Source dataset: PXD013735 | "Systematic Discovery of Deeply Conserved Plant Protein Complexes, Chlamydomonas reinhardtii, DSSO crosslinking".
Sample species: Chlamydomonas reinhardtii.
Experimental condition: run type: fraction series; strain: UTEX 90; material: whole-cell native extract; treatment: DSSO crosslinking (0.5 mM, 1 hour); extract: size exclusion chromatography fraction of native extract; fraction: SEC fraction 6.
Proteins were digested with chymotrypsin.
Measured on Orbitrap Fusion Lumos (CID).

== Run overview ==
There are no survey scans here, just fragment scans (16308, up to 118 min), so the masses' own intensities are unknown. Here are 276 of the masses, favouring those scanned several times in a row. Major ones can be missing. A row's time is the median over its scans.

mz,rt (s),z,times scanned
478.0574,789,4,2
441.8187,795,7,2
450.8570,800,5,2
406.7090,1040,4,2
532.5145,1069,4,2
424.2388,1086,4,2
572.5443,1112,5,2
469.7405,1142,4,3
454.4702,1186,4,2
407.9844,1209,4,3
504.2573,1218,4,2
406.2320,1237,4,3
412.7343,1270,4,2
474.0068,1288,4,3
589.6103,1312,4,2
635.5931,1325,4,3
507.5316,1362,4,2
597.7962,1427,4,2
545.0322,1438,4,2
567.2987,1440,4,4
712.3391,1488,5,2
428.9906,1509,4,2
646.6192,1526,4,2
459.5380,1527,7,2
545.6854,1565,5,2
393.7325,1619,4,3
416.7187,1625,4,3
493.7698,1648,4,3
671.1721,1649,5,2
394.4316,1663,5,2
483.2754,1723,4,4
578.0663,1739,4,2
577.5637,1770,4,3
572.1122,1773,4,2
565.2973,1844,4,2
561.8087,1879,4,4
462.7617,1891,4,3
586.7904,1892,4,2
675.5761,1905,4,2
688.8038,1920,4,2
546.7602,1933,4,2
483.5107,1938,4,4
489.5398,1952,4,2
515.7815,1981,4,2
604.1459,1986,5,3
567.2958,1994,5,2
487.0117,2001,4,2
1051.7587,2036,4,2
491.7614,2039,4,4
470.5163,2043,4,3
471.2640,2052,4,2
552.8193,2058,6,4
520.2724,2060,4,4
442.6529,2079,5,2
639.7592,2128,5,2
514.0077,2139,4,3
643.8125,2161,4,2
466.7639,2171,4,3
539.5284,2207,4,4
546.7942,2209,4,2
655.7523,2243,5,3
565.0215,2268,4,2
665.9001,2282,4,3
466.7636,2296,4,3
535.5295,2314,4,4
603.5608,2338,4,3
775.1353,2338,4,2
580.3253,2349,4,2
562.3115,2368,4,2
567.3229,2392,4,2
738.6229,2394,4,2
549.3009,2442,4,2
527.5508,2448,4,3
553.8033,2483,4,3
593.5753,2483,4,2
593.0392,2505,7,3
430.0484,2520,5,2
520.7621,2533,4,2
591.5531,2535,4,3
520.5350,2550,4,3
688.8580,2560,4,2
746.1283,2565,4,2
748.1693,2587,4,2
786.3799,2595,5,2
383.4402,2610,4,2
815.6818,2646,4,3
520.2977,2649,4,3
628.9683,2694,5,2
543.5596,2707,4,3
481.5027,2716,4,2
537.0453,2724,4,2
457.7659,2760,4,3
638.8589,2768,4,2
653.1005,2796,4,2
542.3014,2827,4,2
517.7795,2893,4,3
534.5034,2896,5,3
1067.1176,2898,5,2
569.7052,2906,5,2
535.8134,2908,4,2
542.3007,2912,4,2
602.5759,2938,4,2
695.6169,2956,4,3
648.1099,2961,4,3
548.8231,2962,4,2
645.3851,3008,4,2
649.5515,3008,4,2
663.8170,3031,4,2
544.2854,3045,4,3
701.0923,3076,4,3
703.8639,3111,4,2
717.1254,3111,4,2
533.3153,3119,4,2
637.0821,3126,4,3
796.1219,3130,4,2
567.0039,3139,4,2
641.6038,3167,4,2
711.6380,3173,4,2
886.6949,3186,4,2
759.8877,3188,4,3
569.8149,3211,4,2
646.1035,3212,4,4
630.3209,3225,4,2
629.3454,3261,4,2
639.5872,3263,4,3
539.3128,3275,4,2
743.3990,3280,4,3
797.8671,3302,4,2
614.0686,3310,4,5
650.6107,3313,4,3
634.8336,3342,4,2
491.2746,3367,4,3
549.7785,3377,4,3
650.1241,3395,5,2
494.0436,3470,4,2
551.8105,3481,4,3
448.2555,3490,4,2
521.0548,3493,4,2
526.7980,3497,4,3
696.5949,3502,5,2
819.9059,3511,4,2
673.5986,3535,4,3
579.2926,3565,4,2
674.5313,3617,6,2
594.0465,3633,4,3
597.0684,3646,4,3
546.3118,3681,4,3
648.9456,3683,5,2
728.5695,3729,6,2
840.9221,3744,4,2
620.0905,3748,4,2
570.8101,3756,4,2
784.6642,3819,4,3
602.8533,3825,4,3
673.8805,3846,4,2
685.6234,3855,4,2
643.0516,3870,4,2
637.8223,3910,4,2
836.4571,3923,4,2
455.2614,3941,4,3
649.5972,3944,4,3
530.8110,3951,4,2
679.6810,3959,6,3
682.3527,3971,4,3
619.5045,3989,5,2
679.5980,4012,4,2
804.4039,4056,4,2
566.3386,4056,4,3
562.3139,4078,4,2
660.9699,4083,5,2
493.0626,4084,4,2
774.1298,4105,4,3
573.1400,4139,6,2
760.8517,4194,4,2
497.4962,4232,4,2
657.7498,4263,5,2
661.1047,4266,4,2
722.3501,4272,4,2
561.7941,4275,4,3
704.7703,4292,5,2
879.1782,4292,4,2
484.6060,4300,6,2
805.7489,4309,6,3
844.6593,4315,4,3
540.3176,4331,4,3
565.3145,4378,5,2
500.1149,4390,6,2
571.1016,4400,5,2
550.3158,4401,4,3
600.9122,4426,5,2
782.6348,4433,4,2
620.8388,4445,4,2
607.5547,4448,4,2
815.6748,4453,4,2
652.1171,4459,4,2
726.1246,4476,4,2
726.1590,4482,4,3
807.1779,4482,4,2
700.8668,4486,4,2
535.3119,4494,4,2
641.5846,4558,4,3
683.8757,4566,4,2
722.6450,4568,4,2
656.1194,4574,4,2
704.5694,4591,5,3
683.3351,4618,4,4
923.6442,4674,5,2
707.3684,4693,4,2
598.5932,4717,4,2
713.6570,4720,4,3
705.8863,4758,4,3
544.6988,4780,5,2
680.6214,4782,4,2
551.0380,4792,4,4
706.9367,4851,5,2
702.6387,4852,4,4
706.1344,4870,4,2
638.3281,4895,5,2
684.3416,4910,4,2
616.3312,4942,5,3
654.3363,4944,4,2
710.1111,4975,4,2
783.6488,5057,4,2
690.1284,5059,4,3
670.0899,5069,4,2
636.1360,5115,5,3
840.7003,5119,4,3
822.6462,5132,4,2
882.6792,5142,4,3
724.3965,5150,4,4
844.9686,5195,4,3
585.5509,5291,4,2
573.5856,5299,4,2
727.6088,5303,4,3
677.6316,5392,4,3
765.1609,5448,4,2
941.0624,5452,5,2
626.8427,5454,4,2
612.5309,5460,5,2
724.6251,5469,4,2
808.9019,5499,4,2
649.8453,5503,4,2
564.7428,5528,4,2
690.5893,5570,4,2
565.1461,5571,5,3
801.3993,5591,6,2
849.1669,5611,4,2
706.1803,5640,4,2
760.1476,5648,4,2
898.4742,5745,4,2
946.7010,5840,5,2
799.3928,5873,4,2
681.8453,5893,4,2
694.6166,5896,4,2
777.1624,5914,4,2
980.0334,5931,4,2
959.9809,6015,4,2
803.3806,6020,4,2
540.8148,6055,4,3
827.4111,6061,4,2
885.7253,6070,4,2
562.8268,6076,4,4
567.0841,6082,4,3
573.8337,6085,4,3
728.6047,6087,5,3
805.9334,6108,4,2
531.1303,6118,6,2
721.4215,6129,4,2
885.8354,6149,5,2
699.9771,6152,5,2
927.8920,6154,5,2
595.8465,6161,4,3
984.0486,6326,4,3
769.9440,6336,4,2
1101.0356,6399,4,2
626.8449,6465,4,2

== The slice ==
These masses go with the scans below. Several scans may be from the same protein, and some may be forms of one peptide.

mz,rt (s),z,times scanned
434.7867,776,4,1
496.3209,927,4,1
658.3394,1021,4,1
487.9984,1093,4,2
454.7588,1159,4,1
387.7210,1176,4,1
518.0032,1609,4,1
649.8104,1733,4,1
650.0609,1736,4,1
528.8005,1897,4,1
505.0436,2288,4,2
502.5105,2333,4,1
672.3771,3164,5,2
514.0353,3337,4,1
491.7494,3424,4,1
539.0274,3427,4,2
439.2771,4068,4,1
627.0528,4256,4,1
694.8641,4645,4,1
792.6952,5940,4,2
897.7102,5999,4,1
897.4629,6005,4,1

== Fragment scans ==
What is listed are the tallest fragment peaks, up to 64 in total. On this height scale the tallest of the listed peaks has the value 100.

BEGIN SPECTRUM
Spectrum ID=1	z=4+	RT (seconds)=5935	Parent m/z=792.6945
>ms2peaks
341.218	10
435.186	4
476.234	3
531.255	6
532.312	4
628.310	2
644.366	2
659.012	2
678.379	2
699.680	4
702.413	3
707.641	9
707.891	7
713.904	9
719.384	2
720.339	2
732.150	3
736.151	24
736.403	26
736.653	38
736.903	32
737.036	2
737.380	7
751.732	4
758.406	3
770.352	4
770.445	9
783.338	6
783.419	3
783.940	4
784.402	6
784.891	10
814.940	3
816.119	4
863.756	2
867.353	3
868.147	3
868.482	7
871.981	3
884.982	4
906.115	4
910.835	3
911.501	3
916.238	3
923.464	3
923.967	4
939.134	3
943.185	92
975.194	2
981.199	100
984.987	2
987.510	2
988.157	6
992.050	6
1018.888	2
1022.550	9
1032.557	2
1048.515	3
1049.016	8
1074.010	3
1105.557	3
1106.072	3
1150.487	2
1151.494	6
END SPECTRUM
Fragment ions: 702.413: y6 | 713.904: y13++ | 770.445: y14++ +L | 884.982: y16++ +ND | 992.050: y18++ +TI | 816.119: y22+++ | 868.147: y24+++ +GV | 910.835: y25+++ +Q | 943.185: y26+++ +P | 707.641: y26++++ | 981.199: y27+++ +N | 736.151: y27++++ | 1018.888: y28+++ +I | 341.218: b3 +IIN | 814.940: b15++ | 911.501: b17-NH3++ | 707.891: y26++++ M+1 | 736.403: y27++++ M+1 | 736.653: y27++++ M+2 | 736.903: y27++++ M+3 | 868.482: y24+++ M+1
Top candidate: IINPQGVVQHVTINDLPIGRSVDEALRTL
Certainty: probable
From: thioredoxin-dependent peroxiredoxin (CHLRE_17g743897v5, A0A2K3CRX7)

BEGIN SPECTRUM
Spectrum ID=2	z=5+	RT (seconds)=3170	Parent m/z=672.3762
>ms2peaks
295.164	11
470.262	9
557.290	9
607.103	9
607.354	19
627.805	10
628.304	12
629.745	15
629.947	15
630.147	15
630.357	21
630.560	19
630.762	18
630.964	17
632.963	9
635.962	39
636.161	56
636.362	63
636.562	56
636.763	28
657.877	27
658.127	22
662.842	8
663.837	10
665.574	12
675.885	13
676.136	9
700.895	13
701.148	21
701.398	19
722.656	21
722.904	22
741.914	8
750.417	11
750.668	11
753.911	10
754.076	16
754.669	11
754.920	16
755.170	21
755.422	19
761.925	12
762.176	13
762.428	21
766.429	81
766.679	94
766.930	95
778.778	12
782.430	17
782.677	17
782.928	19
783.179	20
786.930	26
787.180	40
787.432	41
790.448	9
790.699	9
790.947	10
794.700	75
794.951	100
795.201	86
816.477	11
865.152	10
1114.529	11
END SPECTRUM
Fragment ions: 295.164: y2 +IY | 629.745: y32^5 | 470.262: b4 | 557.290: b5 +S | 762.428: b16++ | 701.398: y14-H2O++ | 786.930: y16-H2O++ | 787.432: y16-NH3++ | 753.911: b16-NH3++ | 629.947: y32^5 M+1 | 630.147: y32^5 M+2
Top candidate: VLEQSTAPGGGLVVKSSRGNAAKVGIKAGDTIIY as its M+1 isotope
Certainty: uncertain
From: Uncharacterized protein (CHLRE_12g510400v5, A8IKN8), if the peptide is right

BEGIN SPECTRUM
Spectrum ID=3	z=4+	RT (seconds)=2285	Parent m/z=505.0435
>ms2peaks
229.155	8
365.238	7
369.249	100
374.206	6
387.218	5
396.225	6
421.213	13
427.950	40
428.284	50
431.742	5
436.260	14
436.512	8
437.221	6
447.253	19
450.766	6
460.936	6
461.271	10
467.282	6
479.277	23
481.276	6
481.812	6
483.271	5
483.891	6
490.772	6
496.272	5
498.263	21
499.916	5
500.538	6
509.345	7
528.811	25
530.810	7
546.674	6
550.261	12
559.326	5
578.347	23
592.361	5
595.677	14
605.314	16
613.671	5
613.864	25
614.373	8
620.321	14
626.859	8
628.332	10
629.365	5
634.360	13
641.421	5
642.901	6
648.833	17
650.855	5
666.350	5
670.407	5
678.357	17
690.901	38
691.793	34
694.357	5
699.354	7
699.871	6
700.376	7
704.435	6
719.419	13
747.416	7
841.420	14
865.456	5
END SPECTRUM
Fragment ions: 450.766: y8++ | 479.277: y9++ +G | 528.811: y10++ +V | 578.347: y11++ +V | 613.864: y12++ +A | 670.407: y13++ +I | 546.674: y16+++ +GLK | 592.361: y17+++ +H | 550.261: b5 | 678.357: b6 +K | 396.225: b7++ +I | 431.742: b8++ +A | 481.276: b9++ +V | 530.810: b10++ +V | 559.326: b11++ +G | 595.677: b17+++ | 629.365: b18+++ +T | 387.218: b7-H2O++ | 500.538: prec-H2O++++ | 483.271: int PQRT
Top candidate: [+42.0106]-AEHGLKIAVVGPQRTGKTL
Certainty: secure
From: Intraflagellar transport protein 22 (FAP9, A8HME3)

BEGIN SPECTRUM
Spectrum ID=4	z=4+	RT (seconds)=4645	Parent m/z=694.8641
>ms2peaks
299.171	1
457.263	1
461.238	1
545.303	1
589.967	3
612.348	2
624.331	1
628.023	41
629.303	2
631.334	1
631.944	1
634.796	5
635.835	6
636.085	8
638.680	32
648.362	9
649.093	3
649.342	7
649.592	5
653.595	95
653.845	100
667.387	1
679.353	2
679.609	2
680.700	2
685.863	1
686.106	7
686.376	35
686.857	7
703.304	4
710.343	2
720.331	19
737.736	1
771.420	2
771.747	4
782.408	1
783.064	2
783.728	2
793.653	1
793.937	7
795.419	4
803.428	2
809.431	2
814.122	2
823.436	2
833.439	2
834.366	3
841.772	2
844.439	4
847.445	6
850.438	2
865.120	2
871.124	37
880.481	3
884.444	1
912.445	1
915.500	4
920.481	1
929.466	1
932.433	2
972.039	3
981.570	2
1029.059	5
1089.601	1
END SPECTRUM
Fragment ions: 720.331: y7 | 834.366: y8 +N | 850.438: y25+++ | 299.171: b3 +VQA | 972.039: b19++ | 648.362: b19+++ | 1029.059: b20++ +N | 686.376: b20+++ | 737.736: b22+++ +PG | 771.420: b23+++ +T | 809.431: b24+++ +N | 847.445: b25+++ +N | 871.124: b26+++ +A | 703.304: y7-NH3
Top candidate: VQAIVTGKGPLQNLSDHLANPGTNNAF
Certainty: probable
From: a variant or close relative of Chlorophyll a-b binding protein, chloroplastic (Lhcb3, Q9ZSJ4)

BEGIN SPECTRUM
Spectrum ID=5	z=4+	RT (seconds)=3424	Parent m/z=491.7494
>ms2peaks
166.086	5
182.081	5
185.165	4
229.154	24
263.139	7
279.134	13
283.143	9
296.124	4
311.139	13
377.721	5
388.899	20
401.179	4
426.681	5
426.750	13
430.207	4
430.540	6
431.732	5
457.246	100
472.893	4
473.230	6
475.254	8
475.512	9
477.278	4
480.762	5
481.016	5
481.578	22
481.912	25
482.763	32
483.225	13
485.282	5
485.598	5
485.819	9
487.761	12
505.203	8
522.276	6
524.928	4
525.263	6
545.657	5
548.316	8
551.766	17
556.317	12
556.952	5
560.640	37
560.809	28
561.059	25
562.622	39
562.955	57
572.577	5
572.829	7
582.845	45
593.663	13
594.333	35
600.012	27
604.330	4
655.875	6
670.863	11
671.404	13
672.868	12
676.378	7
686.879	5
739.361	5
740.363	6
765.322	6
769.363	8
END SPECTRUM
Fragment ions: 182.081: y1 +Y | 279.134: y2 +P | 548.316: y4 +RL | 676.378: y5 +Q | 431.732: y6++ +W | 401.179: b3 +ERD | 551.766: b9++ | 430.207: b10+++ +W | 472.893: b11+++ +Q | 524.928: b12+++ +R | 562.622: b13+++ +L | 430.540: b10+++ M+1 | 473.230: b11+++ M+1 | 525.263: b12+++ M+1 | 562.955: b13+++ M+1
Top candidate: ERDFRTAPEWQRLPY
Certainty: probable
From: Uncharacterized protein (CHLRE_04g221550v5, A0A2K3DUD0)

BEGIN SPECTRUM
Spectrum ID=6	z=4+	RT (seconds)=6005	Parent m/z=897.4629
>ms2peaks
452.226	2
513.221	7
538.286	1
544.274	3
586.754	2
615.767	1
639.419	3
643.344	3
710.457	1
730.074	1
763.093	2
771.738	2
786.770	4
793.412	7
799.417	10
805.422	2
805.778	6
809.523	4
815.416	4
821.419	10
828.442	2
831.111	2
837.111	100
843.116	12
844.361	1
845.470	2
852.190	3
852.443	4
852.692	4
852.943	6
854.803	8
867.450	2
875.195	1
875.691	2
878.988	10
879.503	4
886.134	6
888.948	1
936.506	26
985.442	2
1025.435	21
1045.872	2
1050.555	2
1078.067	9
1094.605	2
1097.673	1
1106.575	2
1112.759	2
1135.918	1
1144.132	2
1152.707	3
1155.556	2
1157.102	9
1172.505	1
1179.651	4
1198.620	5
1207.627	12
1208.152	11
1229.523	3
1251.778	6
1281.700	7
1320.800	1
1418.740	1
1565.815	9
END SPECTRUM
Fragment ions: 452.226: y3 +NRY | 1025.435: y8 | 513.221: y8++ | 1172.505: y9 +F | 586.754: y9++ | 1229.523: y10 +G | 1094.605: b20++ | 730.074: b20+++ | 1144.132: b21++ +V | 763.093: b21+++ | 1179.651: b22++ +A | 786.770: b22+++ | 1208.152: b23++ +G | 805.778: b23+++ | 1281.700: b24++ +F | 854.803: b24+++ | 1045.872: b29+++ | 1135.918: b31+++ +NR | 936.506: b17-NH3++
Top candidate: VIITNENPRLEDPAKVVADIVAGFPDDM[+15.9949]VNRY
Certainty: uncertain
From: Mur ligase central domain-containing protein (CHLRE_12g519900v5, A0A2K3D404), if the peptide is right

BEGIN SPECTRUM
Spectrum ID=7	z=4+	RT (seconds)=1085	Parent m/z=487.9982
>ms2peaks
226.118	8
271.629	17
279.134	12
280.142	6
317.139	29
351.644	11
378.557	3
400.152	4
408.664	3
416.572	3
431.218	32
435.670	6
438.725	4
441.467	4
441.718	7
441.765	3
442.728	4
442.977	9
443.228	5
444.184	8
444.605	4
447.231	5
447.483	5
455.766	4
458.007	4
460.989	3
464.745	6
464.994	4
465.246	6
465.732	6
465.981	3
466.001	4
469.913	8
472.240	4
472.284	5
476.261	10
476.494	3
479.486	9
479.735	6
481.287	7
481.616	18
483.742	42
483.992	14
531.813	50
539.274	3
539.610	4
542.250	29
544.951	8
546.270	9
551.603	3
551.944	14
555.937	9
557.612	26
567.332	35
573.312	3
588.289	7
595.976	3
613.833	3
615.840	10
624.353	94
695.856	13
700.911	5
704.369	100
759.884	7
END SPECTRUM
Fragment ions: 279.134: y2 +PY | 531.813: y8++ | 567.332: y9++ +A | 378.557: y9+++ | 624.353: y10++ +N | 416.572: y10+++ | 704.369: y11++ +C[+57.0215] | 469.913: y11+++ | 544.951: y13+++ +PQ | 317.139: b2 +RC[+57.0215] | 542.250: b4 +PQ | 271.629: b4++ | 351.644: b5++ +C[+57.0215] | 408.664: b6++ +N | 444.184: b7++ +A | 615.840: y10-NH3++ | 695.856: y11-NH3++ | 759.884: y12-NH3++ | 400.152: b6-NH3++ | 435.670: b7-NH3++ | 483.742: prec-NH3++++ | 226.118: int PQ | 483.992: prec-NH3++++ M+1
Top candidate: RC[+57.0215]PQC[+57.0215]NAPKRRFVPY
Certainty: probable
From: Uncharacterized protein (CHLRE_12g510400v5, A8IKN8)

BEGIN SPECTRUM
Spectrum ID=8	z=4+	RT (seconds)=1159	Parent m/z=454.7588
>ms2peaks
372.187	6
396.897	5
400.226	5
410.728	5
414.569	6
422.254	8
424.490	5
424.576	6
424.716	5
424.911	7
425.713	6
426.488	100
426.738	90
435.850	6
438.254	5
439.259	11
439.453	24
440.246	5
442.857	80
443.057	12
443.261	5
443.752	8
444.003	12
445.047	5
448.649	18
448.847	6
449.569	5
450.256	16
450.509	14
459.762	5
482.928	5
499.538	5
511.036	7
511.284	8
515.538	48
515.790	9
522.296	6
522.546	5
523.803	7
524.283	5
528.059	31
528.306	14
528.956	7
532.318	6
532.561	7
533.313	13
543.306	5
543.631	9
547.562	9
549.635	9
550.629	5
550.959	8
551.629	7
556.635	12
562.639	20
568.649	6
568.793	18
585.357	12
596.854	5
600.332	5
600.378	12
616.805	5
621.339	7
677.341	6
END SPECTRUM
Fragment ions: none made
Top candidate: not identified

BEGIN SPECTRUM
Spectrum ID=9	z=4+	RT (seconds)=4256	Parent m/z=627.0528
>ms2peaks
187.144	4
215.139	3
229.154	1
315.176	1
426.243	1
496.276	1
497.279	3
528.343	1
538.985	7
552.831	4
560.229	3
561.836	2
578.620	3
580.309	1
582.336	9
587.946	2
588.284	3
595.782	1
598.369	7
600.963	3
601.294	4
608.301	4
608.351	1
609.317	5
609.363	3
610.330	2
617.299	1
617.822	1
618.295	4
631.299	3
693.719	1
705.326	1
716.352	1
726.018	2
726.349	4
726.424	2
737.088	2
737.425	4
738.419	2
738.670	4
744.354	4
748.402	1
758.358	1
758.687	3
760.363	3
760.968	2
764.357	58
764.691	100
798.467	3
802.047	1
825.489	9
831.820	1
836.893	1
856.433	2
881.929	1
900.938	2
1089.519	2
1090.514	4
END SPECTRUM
Fragment ions: 744.354: y6 | 900.938: y15++ | 600.963: y15+++ | 726.018: y18+++ +C[+57.0215]SK | 764.357: y19+++ +D | 802.047: y20+++ +I | 215.139: b2 +TI | 705.326: b6 | 587.946: b15+++ | 726.349: y6-H2O | 758.358: b13-H2O++ | 187.144: a2 | 588.284: b15+++ M+1 | 601.294: y15+++ M+1 | 764.691: y19+++ M+1
Top candidate: TIDC[+57.0215]SKPVEDKIM[+15.9949]DISSFEKF
Certainty: probable
From: Large ribosomal subunit protein eL22 (CHLRE_07g357850v5, A8JI94)

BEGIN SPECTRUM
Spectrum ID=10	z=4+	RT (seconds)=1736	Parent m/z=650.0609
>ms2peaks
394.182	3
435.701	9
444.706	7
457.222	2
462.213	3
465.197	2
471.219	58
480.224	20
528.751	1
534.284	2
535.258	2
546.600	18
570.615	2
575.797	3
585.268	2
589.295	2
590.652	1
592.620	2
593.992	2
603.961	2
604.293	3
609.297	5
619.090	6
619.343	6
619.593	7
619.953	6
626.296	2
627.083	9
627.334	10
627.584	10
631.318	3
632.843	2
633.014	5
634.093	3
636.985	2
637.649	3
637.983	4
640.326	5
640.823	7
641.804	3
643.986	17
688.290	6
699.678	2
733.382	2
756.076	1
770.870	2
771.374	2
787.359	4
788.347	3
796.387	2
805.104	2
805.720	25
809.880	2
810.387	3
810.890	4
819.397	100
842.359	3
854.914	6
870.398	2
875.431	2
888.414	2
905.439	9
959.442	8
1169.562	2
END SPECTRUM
Fragment ions: 770.870: y14++ | 819.397: y15++ +P | 546.600: y15+++ | 854.914: y16++ +A | 905.439: y17++ +T | 603.961: y17+++ | 636.985: y18+++ +V | 688.290: b6 | 787.359: b7 +V | 394.182: b7++ | 444.706: b8++ +T | 959.442: b9 +A | 480.224: b9++ | 528.751: b10++ +P | 805.720: b23+++ | 810.387: y15-H2O++ | 810.890: y15-NH3++ | 870.398: b8-H2O | 435.701: b8-H2O++ | 471.219: b9-H2O++ | 604.293: y17+++ M+1 | 771.374: y14++ M+1
Top candidate: REDTGEVTAPGASQTTRRESDGLY as its M+1 isotope
Certainty: probable
From: Lipid desaturase domain-containing protein (CHLRE_16g673001v5, A0A2K3CVL1)

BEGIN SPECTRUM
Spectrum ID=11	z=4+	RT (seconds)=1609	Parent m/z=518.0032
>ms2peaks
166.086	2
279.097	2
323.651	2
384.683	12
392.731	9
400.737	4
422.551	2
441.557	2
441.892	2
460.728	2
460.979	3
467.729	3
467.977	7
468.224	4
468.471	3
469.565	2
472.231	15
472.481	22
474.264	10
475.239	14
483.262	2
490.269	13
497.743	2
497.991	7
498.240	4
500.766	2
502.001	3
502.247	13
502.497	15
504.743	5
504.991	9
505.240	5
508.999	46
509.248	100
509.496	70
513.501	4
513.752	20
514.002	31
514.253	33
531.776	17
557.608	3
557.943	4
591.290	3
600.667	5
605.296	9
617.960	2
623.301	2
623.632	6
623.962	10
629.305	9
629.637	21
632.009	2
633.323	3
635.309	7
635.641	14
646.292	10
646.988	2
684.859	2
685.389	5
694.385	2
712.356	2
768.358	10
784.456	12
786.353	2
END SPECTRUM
Fragment ions: 166.086: y1 +F | 646.292: y6 | 323.651: y6++ | 483.262: b9++ | 633.323: b11++ +WN | 422.551: b11+++ | 441.557: b12+++ +G | 712.356: b13++ +T | 475.239: b13+++ | 635.309: b18+++ | 786.353: y8-H2O | 513.501: prec-H2O++++ | 513.752: prec-NH3++++ | 441.892: b12+++ M+1 | 514.002: prec-NH3++++ M+1 | 514.253: prec-NH3++++ M+2 | 635.641: b18+++ M+1
Top candidate: NPKPVRTGDWNGTGAHTNF
Certainty: probable
From: Glutamine synthetase, chloroplastic (GLN2, Q42689)

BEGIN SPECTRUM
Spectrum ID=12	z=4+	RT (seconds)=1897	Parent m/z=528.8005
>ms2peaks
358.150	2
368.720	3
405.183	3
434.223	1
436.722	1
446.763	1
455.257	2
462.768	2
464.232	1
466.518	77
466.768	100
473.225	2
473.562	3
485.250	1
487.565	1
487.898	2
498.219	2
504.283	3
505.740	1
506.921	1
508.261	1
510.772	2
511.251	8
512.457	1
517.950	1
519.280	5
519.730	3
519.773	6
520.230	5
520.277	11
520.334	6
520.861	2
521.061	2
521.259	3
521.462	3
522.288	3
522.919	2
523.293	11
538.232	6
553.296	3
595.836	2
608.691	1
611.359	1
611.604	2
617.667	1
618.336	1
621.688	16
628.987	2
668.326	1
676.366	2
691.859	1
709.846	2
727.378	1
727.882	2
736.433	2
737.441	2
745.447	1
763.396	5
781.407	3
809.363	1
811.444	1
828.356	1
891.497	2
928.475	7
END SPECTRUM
Fragment ions: none made
Top candidate: unidentified

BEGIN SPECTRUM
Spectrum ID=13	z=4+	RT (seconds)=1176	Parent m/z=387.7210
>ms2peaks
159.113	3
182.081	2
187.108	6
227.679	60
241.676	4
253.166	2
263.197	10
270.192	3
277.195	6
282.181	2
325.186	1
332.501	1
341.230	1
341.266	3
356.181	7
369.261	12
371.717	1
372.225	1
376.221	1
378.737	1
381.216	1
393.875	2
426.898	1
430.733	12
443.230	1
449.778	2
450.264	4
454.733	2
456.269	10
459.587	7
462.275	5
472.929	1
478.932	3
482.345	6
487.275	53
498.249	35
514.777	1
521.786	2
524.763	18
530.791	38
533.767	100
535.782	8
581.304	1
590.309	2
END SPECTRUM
Fragment ions: 182.081: y1 +Y | 454.733: y7++ | 498.249: y8++ +S | 332.501: y8+++ | 533.767: y9++ +A | 356.181: y9+++ | 590.309: y10++ +I | 393.875: y10+++ | 426.898: y11+++ +V | 478.932: y12+++ +R | 270.192: b2 +LR | 369.261: b3 +V | 482.345: b4 +I | 241.676: b4++ | 277.195: b5++ +A | 456.269: b12+++ | 524.763: y9-H2O++ | 581.304: y10-H2O++ | 253.166: b2-NH3 | 341.266: a3
Top candidate: LRVIASNKDRNVY
Certainty: secure
From: Large ribosomal subunit protein eL22 (CHLRE_07g357850v5, A8JI94)

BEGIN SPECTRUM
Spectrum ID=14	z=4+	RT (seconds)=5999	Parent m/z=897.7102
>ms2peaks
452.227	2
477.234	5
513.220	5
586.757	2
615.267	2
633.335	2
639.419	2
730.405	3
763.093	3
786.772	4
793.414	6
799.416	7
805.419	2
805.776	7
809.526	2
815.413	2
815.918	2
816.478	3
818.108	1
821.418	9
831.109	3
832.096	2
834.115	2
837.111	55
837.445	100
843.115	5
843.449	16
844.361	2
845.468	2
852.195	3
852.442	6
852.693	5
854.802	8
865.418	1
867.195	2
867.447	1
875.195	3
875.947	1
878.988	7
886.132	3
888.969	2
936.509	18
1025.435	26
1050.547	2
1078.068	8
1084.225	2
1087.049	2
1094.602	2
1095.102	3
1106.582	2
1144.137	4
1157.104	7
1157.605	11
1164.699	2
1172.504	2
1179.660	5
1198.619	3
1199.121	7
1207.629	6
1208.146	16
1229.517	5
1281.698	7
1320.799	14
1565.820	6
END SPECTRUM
Fragment ions: 452.227: y3 +NRY | 1025.435: y8 | 513.220: y8++ | 1172.504: y9 +F | 586.757: y9++ | 1229.517: y10 +G | 615.267: y10++ | 1094.602: b20++ | 1144.137: b21++ +V | 763.093: b21+++ | 1179.660: b22++ +A | 786.772: b22+++ | 805.776: b23+++ +G | 1281.698: b24++ +F | 854.802: b24+++ | 837.445: b15-NH3++ | 936.509: b17-NH3++ | 1095.102: b20++ M+1
Top candidate: VIITNENPRLEDPAKVVADIVAGFPDDM[+15.9949]VNRY as its M+1 isotope
Certainty: uncertain
From: Mur ligase central domain-containing protein (CHLRE_12g519900v5, A0A2K3D404), if the peptide is right

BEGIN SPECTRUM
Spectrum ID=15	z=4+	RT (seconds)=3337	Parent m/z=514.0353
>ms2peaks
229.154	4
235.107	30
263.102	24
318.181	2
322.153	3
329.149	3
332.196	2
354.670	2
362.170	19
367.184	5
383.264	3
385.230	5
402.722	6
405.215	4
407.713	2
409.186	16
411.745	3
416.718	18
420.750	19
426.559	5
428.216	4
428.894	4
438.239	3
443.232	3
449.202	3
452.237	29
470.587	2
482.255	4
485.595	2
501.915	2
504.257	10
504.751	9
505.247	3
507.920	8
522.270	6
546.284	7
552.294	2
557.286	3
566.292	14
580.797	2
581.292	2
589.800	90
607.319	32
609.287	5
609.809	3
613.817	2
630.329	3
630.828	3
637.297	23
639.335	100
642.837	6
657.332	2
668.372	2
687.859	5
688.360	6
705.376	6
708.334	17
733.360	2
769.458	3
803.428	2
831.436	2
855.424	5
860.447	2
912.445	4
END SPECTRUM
Fragment ions: 607.319: y11++ | 405.215: y11+++ | 642.837: y12++ +A | 428.894: y12+++ | 485.595: y14+++ +GL | 769.458: b7 | 385.230: b7++ | 420.750: b8++ +A | 411.745: b8-H2O++
Top candidate: RVLTEGLAPSVAHLDRGVY
Certainty: uncertain
From: Uncharacterized protein (CHLRE_02g111450v5, A8I382), if the peptide is right

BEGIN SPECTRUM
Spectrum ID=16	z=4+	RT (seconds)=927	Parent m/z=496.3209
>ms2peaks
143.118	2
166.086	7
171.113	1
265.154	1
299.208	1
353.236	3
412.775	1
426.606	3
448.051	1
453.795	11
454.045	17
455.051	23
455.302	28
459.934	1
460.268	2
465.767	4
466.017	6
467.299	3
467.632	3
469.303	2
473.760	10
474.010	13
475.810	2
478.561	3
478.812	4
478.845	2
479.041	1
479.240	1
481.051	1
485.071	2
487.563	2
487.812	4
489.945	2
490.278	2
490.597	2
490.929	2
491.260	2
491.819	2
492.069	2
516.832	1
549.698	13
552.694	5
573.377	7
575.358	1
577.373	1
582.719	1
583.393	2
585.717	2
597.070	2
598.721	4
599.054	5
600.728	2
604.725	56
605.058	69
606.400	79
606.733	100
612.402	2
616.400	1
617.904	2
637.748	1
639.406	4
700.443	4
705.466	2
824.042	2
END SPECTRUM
Fragment ions: 166.086: y1 +F | 265.154: y2 +V | 577.373: y5 +KAL | 705.466: y6 +K | 353.236: y6++ | 516.832: y10++ | 616.400: y12++ +AK | 700.443: y14++ +PA | 467.299: y14+++ | 552.694: y16+++ +KK | 585.717: y17+++ +V | 604.725: y18+++ +G | 453.795: y18++++ | 637.748: y19+++ +V | 478.561: y19++++ | 171.113: b2 +AV | 455.302: b5 +GVK | 583.393: b6 +K | 475.810: b10++ | 575.358: b13++ +GAA | 639.406: b14++ +K | 426.606: b14+++ | 469.303: b15+++ +K | 573.377: b18+++ +KAL | 606.400: b19+++ +V | 143.118: a2 | 491.819: prec-H2O++++ | 492.069: prec-NH3++++ | 454.045: y18++++ M+1 | 467.632: y14+++ M+1 | 478.812: y19++++ M+1 | 605.058: y18+++ M+1 | 606.733: b19+++ M+1
Top candidate: AVGVKKPAAKGAAKKKALVF
Certainty: secure
From: Large ribosomal subunit protein eL22 (CHLRE_07g357850v5, A8JI94)

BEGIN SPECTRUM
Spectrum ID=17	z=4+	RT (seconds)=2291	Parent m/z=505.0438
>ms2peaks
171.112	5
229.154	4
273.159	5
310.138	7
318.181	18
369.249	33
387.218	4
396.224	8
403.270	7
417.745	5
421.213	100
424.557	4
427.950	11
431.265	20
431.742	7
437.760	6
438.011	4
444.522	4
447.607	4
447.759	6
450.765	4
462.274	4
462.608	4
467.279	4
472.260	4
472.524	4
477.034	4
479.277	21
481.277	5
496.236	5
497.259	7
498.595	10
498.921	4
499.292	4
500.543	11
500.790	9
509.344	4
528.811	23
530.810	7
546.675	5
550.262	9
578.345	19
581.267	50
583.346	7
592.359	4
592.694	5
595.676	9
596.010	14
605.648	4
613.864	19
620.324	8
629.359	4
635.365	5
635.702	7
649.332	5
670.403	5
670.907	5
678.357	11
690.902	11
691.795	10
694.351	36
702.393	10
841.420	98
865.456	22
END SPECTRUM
Same precursor as scan 3 and at about the same time. The peaks in common include scan 3's y8++, y9++, y10++, y11++, y12++, y13++, y16+++ and y17+++.
Fragment ions: 450.765: y8++ | 479.277: y9++ +G | 528.811: y10++ +V | 578.345: y11++ +V | 613.864: y12++ +A | 670.403: y13++ +I | 546.675: y16+++ +GLK | 592.359: y17+++ +H | 444.522: y17++++ | 550.262: b5 | 678.357: b6 +K | 396.224: b7++ +I | 431.742: b8++ +A | 481.277: b9++ +V | 530.810: b10++ +V | 595.676: b17+++ | 629.359: b18+++ +T | 387.218: b7-H2O++ | 500.543: prec-H2O++++ | 500.790: prec-NH3++++ | 592.694: y17+++ M+1 | 596.010: b17+++ M+1 | 670.907: y13++ M+1
Top candidate: [+42.0106]-AEHGLKIAVVGPQRTGKTL
Certainty: secure
From: Intraflagellar transport protein 22 (FAP9, A8HME3)

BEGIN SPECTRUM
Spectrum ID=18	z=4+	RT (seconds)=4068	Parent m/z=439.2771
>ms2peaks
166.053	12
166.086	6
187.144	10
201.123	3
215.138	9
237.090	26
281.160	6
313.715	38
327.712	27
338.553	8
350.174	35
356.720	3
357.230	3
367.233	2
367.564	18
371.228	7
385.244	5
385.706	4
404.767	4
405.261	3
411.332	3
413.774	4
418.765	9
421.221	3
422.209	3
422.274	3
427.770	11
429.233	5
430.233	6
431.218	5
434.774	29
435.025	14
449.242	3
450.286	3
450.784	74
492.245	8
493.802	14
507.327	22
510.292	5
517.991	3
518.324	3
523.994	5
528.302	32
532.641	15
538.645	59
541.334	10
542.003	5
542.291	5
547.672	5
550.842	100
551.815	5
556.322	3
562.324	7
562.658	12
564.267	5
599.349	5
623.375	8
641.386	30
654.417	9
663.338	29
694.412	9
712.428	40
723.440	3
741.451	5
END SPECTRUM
Fragment ions: 422.274: y7++ | 450.784: y8++ +G | 507.327: y9++ +L | 338.553: y9+++ | 550.842: y10++ +S | 367.564: y10+++ | 405.261: y11+++ +L | 523.994: y14+++ +KDI | 547.672: y15+++ +A | 541.334: b5 | 654.417: b6 +L | 327.712: b6++ | 741.451: b7 +S | 371.228: b7++ | 427.770: b8++ +L | 712.428: y13-H2O++ | 723.440: b7-H2O | 418.765: b8-H2O++ | 434.774: prec-H2O++++ | 435.025: prec-NH3++++ | 201.123: int LS | 429.233: int DILS
Top candidate: LAKDILSLGSLRVQKL
Certainty: probable

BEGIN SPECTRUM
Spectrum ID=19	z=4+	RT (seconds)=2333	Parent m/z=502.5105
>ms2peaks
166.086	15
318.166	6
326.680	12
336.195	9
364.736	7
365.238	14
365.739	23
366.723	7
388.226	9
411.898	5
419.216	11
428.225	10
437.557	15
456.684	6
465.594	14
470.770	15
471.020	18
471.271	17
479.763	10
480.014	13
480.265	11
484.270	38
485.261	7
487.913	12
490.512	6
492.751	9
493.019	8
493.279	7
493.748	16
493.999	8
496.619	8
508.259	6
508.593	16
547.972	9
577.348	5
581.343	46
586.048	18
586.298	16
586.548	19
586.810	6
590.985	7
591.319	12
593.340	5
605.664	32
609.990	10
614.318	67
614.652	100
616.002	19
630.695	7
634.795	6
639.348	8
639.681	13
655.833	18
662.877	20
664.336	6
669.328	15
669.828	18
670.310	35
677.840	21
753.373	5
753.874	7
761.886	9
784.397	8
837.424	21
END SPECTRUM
Fragment ions: none made
Top candidate: unidentified

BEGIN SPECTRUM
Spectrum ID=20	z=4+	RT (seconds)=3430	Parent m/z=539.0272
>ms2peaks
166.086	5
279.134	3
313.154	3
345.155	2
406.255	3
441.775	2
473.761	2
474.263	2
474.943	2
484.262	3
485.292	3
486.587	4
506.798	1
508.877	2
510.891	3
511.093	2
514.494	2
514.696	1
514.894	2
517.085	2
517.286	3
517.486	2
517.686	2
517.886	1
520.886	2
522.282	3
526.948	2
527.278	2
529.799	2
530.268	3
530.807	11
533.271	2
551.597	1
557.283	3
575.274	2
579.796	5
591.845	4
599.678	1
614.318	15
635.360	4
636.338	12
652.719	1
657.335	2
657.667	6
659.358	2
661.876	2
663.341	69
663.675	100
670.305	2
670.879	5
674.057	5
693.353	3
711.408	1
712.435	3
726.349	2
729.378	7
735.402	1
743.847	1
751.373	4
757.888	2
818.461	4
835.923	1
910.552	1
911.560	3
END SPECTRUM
Fragment ions: 166.086: y1 +F | 313.154: y2 +F | 751.373: y14++ | 557.283: y16+++ +PA | 484.262: b5 | 614.318: b19+++ | 663.341: b20+++ +F | 663.675: b20+++ M+1
Top candidate: RVNGGPAGEGLDKLHPGGQFF
Certainty: uncertain
From: Chlorophyll a-b binding protein, chloroplastic (Lhcb3, Q9ZSJ4), if the peptide is right

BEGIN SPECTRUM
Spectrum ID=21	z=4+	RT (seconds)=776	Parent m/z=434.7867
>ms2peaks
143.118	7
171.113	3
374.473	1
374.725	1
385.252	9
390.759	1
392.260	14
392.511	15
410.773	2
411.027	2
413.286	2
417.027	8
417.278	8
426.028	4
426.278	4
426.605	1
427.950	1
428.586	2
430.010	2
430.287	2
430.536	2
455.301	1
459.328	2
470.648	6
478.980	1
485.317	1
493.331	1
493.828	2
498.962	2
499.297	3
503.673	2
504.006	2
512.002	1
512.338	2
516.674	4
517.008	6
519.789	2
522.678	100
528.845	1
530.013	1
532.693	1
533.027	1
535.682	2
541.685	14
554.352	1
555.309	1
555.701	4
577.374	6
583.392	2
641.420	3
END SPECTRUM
Relative to scan 16, the neutral mass is about 246.14 Da lighter. Recurring here: scan 16's b2, b5, b6 and b14+++. Moved by the same mass, divided by the ion's charge: scan 16's y6 to 459.328 (y4 here), y12++ to 493.331 (y10++ here), y14++ to 577.374 (y12++ here), y14+++ to 385.252 (y12+++ here), y16+++ to 470.648 (y14+++ here).
Fragment ions: 459.328: y4 | 493.331: y10++ | 528.845: y11++ +A | 577.374: y12++ +P | 385.252: y12+++ | 641.420: y13++ +K | 427.950: y13+++ | 470.648: y14+++ +K | 503.673: y15+++ +V | 522.678: y16+++ +G | 392.260: y16++++ | 555.701: y17+++ +V | 417.027: y17++++ | 171.113: b2 +AV | 455.301: b5 +GVK | 583.392: b6 +K | 426.605: b14+++ | 512.002: b16+++ +KK | 535.682: b17+++ +A | 143.118: a2 | 430.287: prec-H2O++++ | 413.286: int GVKK | 392.511: y16++++ M+1 | 417.278: y17++++ M+1 | 430.536: prec-H2O++++ M+1 | 504.006: y15+++ M+1 | 512.338: b16+++ M+1
Top candidate: AVGVKKPAAKGAAKKKAL
Certainty: secure
From: Large ribosomal subunit protein eL22 (CHLRE_07g357850v5, A8JI94)

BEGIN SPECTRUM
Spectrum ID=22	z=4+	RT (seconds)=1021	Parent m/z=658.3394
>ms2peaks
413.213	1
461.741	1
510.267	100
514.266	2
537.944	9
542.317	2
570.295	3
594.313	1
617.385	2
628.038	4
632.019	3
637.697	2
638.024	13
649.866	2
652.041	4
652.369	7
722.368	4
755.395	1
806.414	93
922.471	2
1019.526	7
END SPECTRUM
Fragment ions: 413.213: y8++ | 922.471: y9 +P | 461.741: y9++ | 1019.526: y10 +P | 510.267: y10++ | 594.313: y12++ +PA | 722.368: b14++ | 514.266: b15+++ +P | 806.414: b16++ +A | 537.944: b16+++ | 570.295: b17+++ +P
Top candidate: VERTSSQARAATGQPAPPPPPGSSRQ
Certainty: uncertain
From: Uncharacterized protein (CHLRE_03g203800v5, A8IXF2), if the peptide is right

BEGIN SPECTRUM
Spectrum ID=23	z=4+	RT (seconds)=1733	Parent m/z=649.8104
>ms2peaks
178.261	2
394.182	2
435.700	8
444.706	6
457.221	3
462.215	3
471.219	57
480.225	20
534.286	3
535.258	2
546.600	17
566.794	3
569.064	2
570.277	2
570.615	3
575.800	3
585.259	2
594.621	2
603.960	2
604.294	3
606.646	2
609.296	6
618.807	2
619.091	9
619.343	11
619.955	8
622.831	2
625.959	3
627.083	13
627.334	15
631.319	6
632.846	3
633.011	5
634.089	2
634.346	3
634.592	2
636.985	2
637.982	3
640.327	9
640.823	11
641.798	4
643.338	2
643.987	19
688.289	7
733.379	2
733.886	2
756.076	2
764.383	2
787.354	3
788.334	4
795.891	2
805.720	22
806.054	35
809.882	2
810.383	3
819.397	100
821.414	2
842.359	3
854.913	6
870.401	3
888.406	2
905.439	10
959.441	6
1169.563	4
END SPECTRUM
Fragment ions: 819.397: y15++ | 546.600: y15+++ | 854.913: y16++ +A | 570.277: y16+++ | 905.439: y17++ +T | 603.960: y17+++ | 636.985: y18+++ +V | 688.289: b6 | 787.354: b7 +V | 394.182: b7++ | 888.406: b8 +T | 444.706: b8++ | 959.441: b9 +A | 480.225: b9++ | 805.720: b23+++ | 810.383: y15-H2O++ | 870.401: b8-H2O | 435.700: b8-H2O++ | 471.219: b9-H2O++ | 570.615: y16+++ M+1 | 604.294: y17+++ M+1 | 806.054: b23+++ M+1
Top candidate: REDTGEVTAPGASQTTRRESDGLY
Certainty: uncertain
From: Lipid desaturase domain-containing protein (CHLRE_16g673001v5, A0A2K3CVL1), if the peptide is right

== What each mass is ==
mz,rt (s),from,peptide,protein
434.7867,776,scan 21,AVGVKKPAAKGAAKKKAL,Large ribosomal subunit protein eL22 (A8JI94)
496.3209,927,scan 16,AVGVKKPAAKGAAKKKALVF,Large ribosomal subunit protein eL22 (A8JI94)
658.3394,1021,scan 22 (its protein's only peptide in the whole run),VERTSSQARAATGQPAPPPPPGSSRQ (uncertain),"Uncharacterized protein (A8IXF2), if the peptide is right (rests on one peptide)"
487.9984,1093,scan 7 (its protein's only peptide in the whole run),RC[+57.0215]PQC[+57.0215]NAPKRRFVPY,Uncharacterized protein (A8IKN8) (rests on one peptide)
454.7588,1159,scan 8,unlabelled,-
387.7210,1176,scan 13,LRVIASNKDRNVY,Large ribosomal subunit protein eL22 (A8JI94)
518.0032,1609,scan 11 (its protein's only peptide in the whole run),NPKPVRTGDWNGTGAHTNF,GLN2 (rests on one peptide)
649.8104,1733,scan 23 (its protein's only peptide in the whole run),REDTGEVTAPGASQTTRRESDGLY (uncertain),"Lipid desaturase domain-containing protein (A0A2K3CVL1), if the peptide is right (rests on one peptide)"
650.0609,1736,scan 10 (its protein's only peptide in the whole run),REDTGEVTAPGASQTTRRESDGLY as its M+1 isotope,Lipid desaturase domain-containing protein (A0A2K3CVL1) (rests on one peptide)
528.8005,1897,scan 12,unlabelled,-
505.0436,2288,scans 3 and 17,[+42.0106]-AEHGLKIAVVGPQRTGKTL,FAP9
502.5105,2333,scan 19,unlabelled,-
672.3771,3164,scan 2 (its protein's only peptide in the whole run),VLEQSTAPGGGLVVKSSRGNAAKVGIKAGDTIIY as its M+1 isotope (uncertain),"Uncharacterized protein (A8IKN8), if the peptide is right (rests on one peptide)"
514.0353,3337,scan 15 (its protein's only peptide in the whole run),RVLTEGLAPSVAHLDRGVY (uncertain),"Uncharacterized protein (A8I382), if the peptide is right (rests on one peptide)"
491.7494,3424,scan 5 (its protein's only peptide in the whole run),ERDFRTAPEWQRLPY,Uncharacterized protein (A0A2K3DUD0) (rests on one peptide)
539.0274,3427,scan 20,RVNGGPAGEGLDKLHPGGQFF (uncertain),"Lhcb3, if the peptide is right"
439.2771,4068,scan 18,LAKDILSLGSLRVQKL,-
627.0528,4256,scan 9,TIDC[+57.0215]SKPVEDKIM[+15.9949]DISSFEKF,Large ribosomal subunit protein eL22 (A8JI94)
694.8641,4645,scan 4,VQAIVTGKGPLQNLSDHLANPGTNNAF,a variant or close relative of Lhcb3
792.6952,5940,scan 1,IINPQGVVQHVTINDLPIGRSVDEALRTL,thioredoxin-dependent peroxiredoxin (A0A2K3CRX7)
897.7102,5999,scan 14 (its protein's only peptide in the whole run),VIITNENPRLEDPAKVVADIVAGFPDDM[+15.9949]VNRY as its M+1 isotope (uncertain),"Mur ligase central domain-containing protein (A0A2K3D404), if the peptide is right (rests on one peptide)"
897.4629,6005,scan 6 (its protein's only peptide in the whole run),VIITNENPRLEDPAKVVADIVAGFPDDM[+15.9949]VNRY (uncertain),"Mur ligase central domain-containing protein (A0A2K3D404), if the peptide is right (rests on one peptide)"

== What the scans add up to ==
- Scans 9, 13, 16 and 21: 4 peptides of Large ribosomal subunit protein eL22 (CHLRE_07g357850v5, A8JI94). These scans cover residues 2-42 and 99-111 of its 127 residues.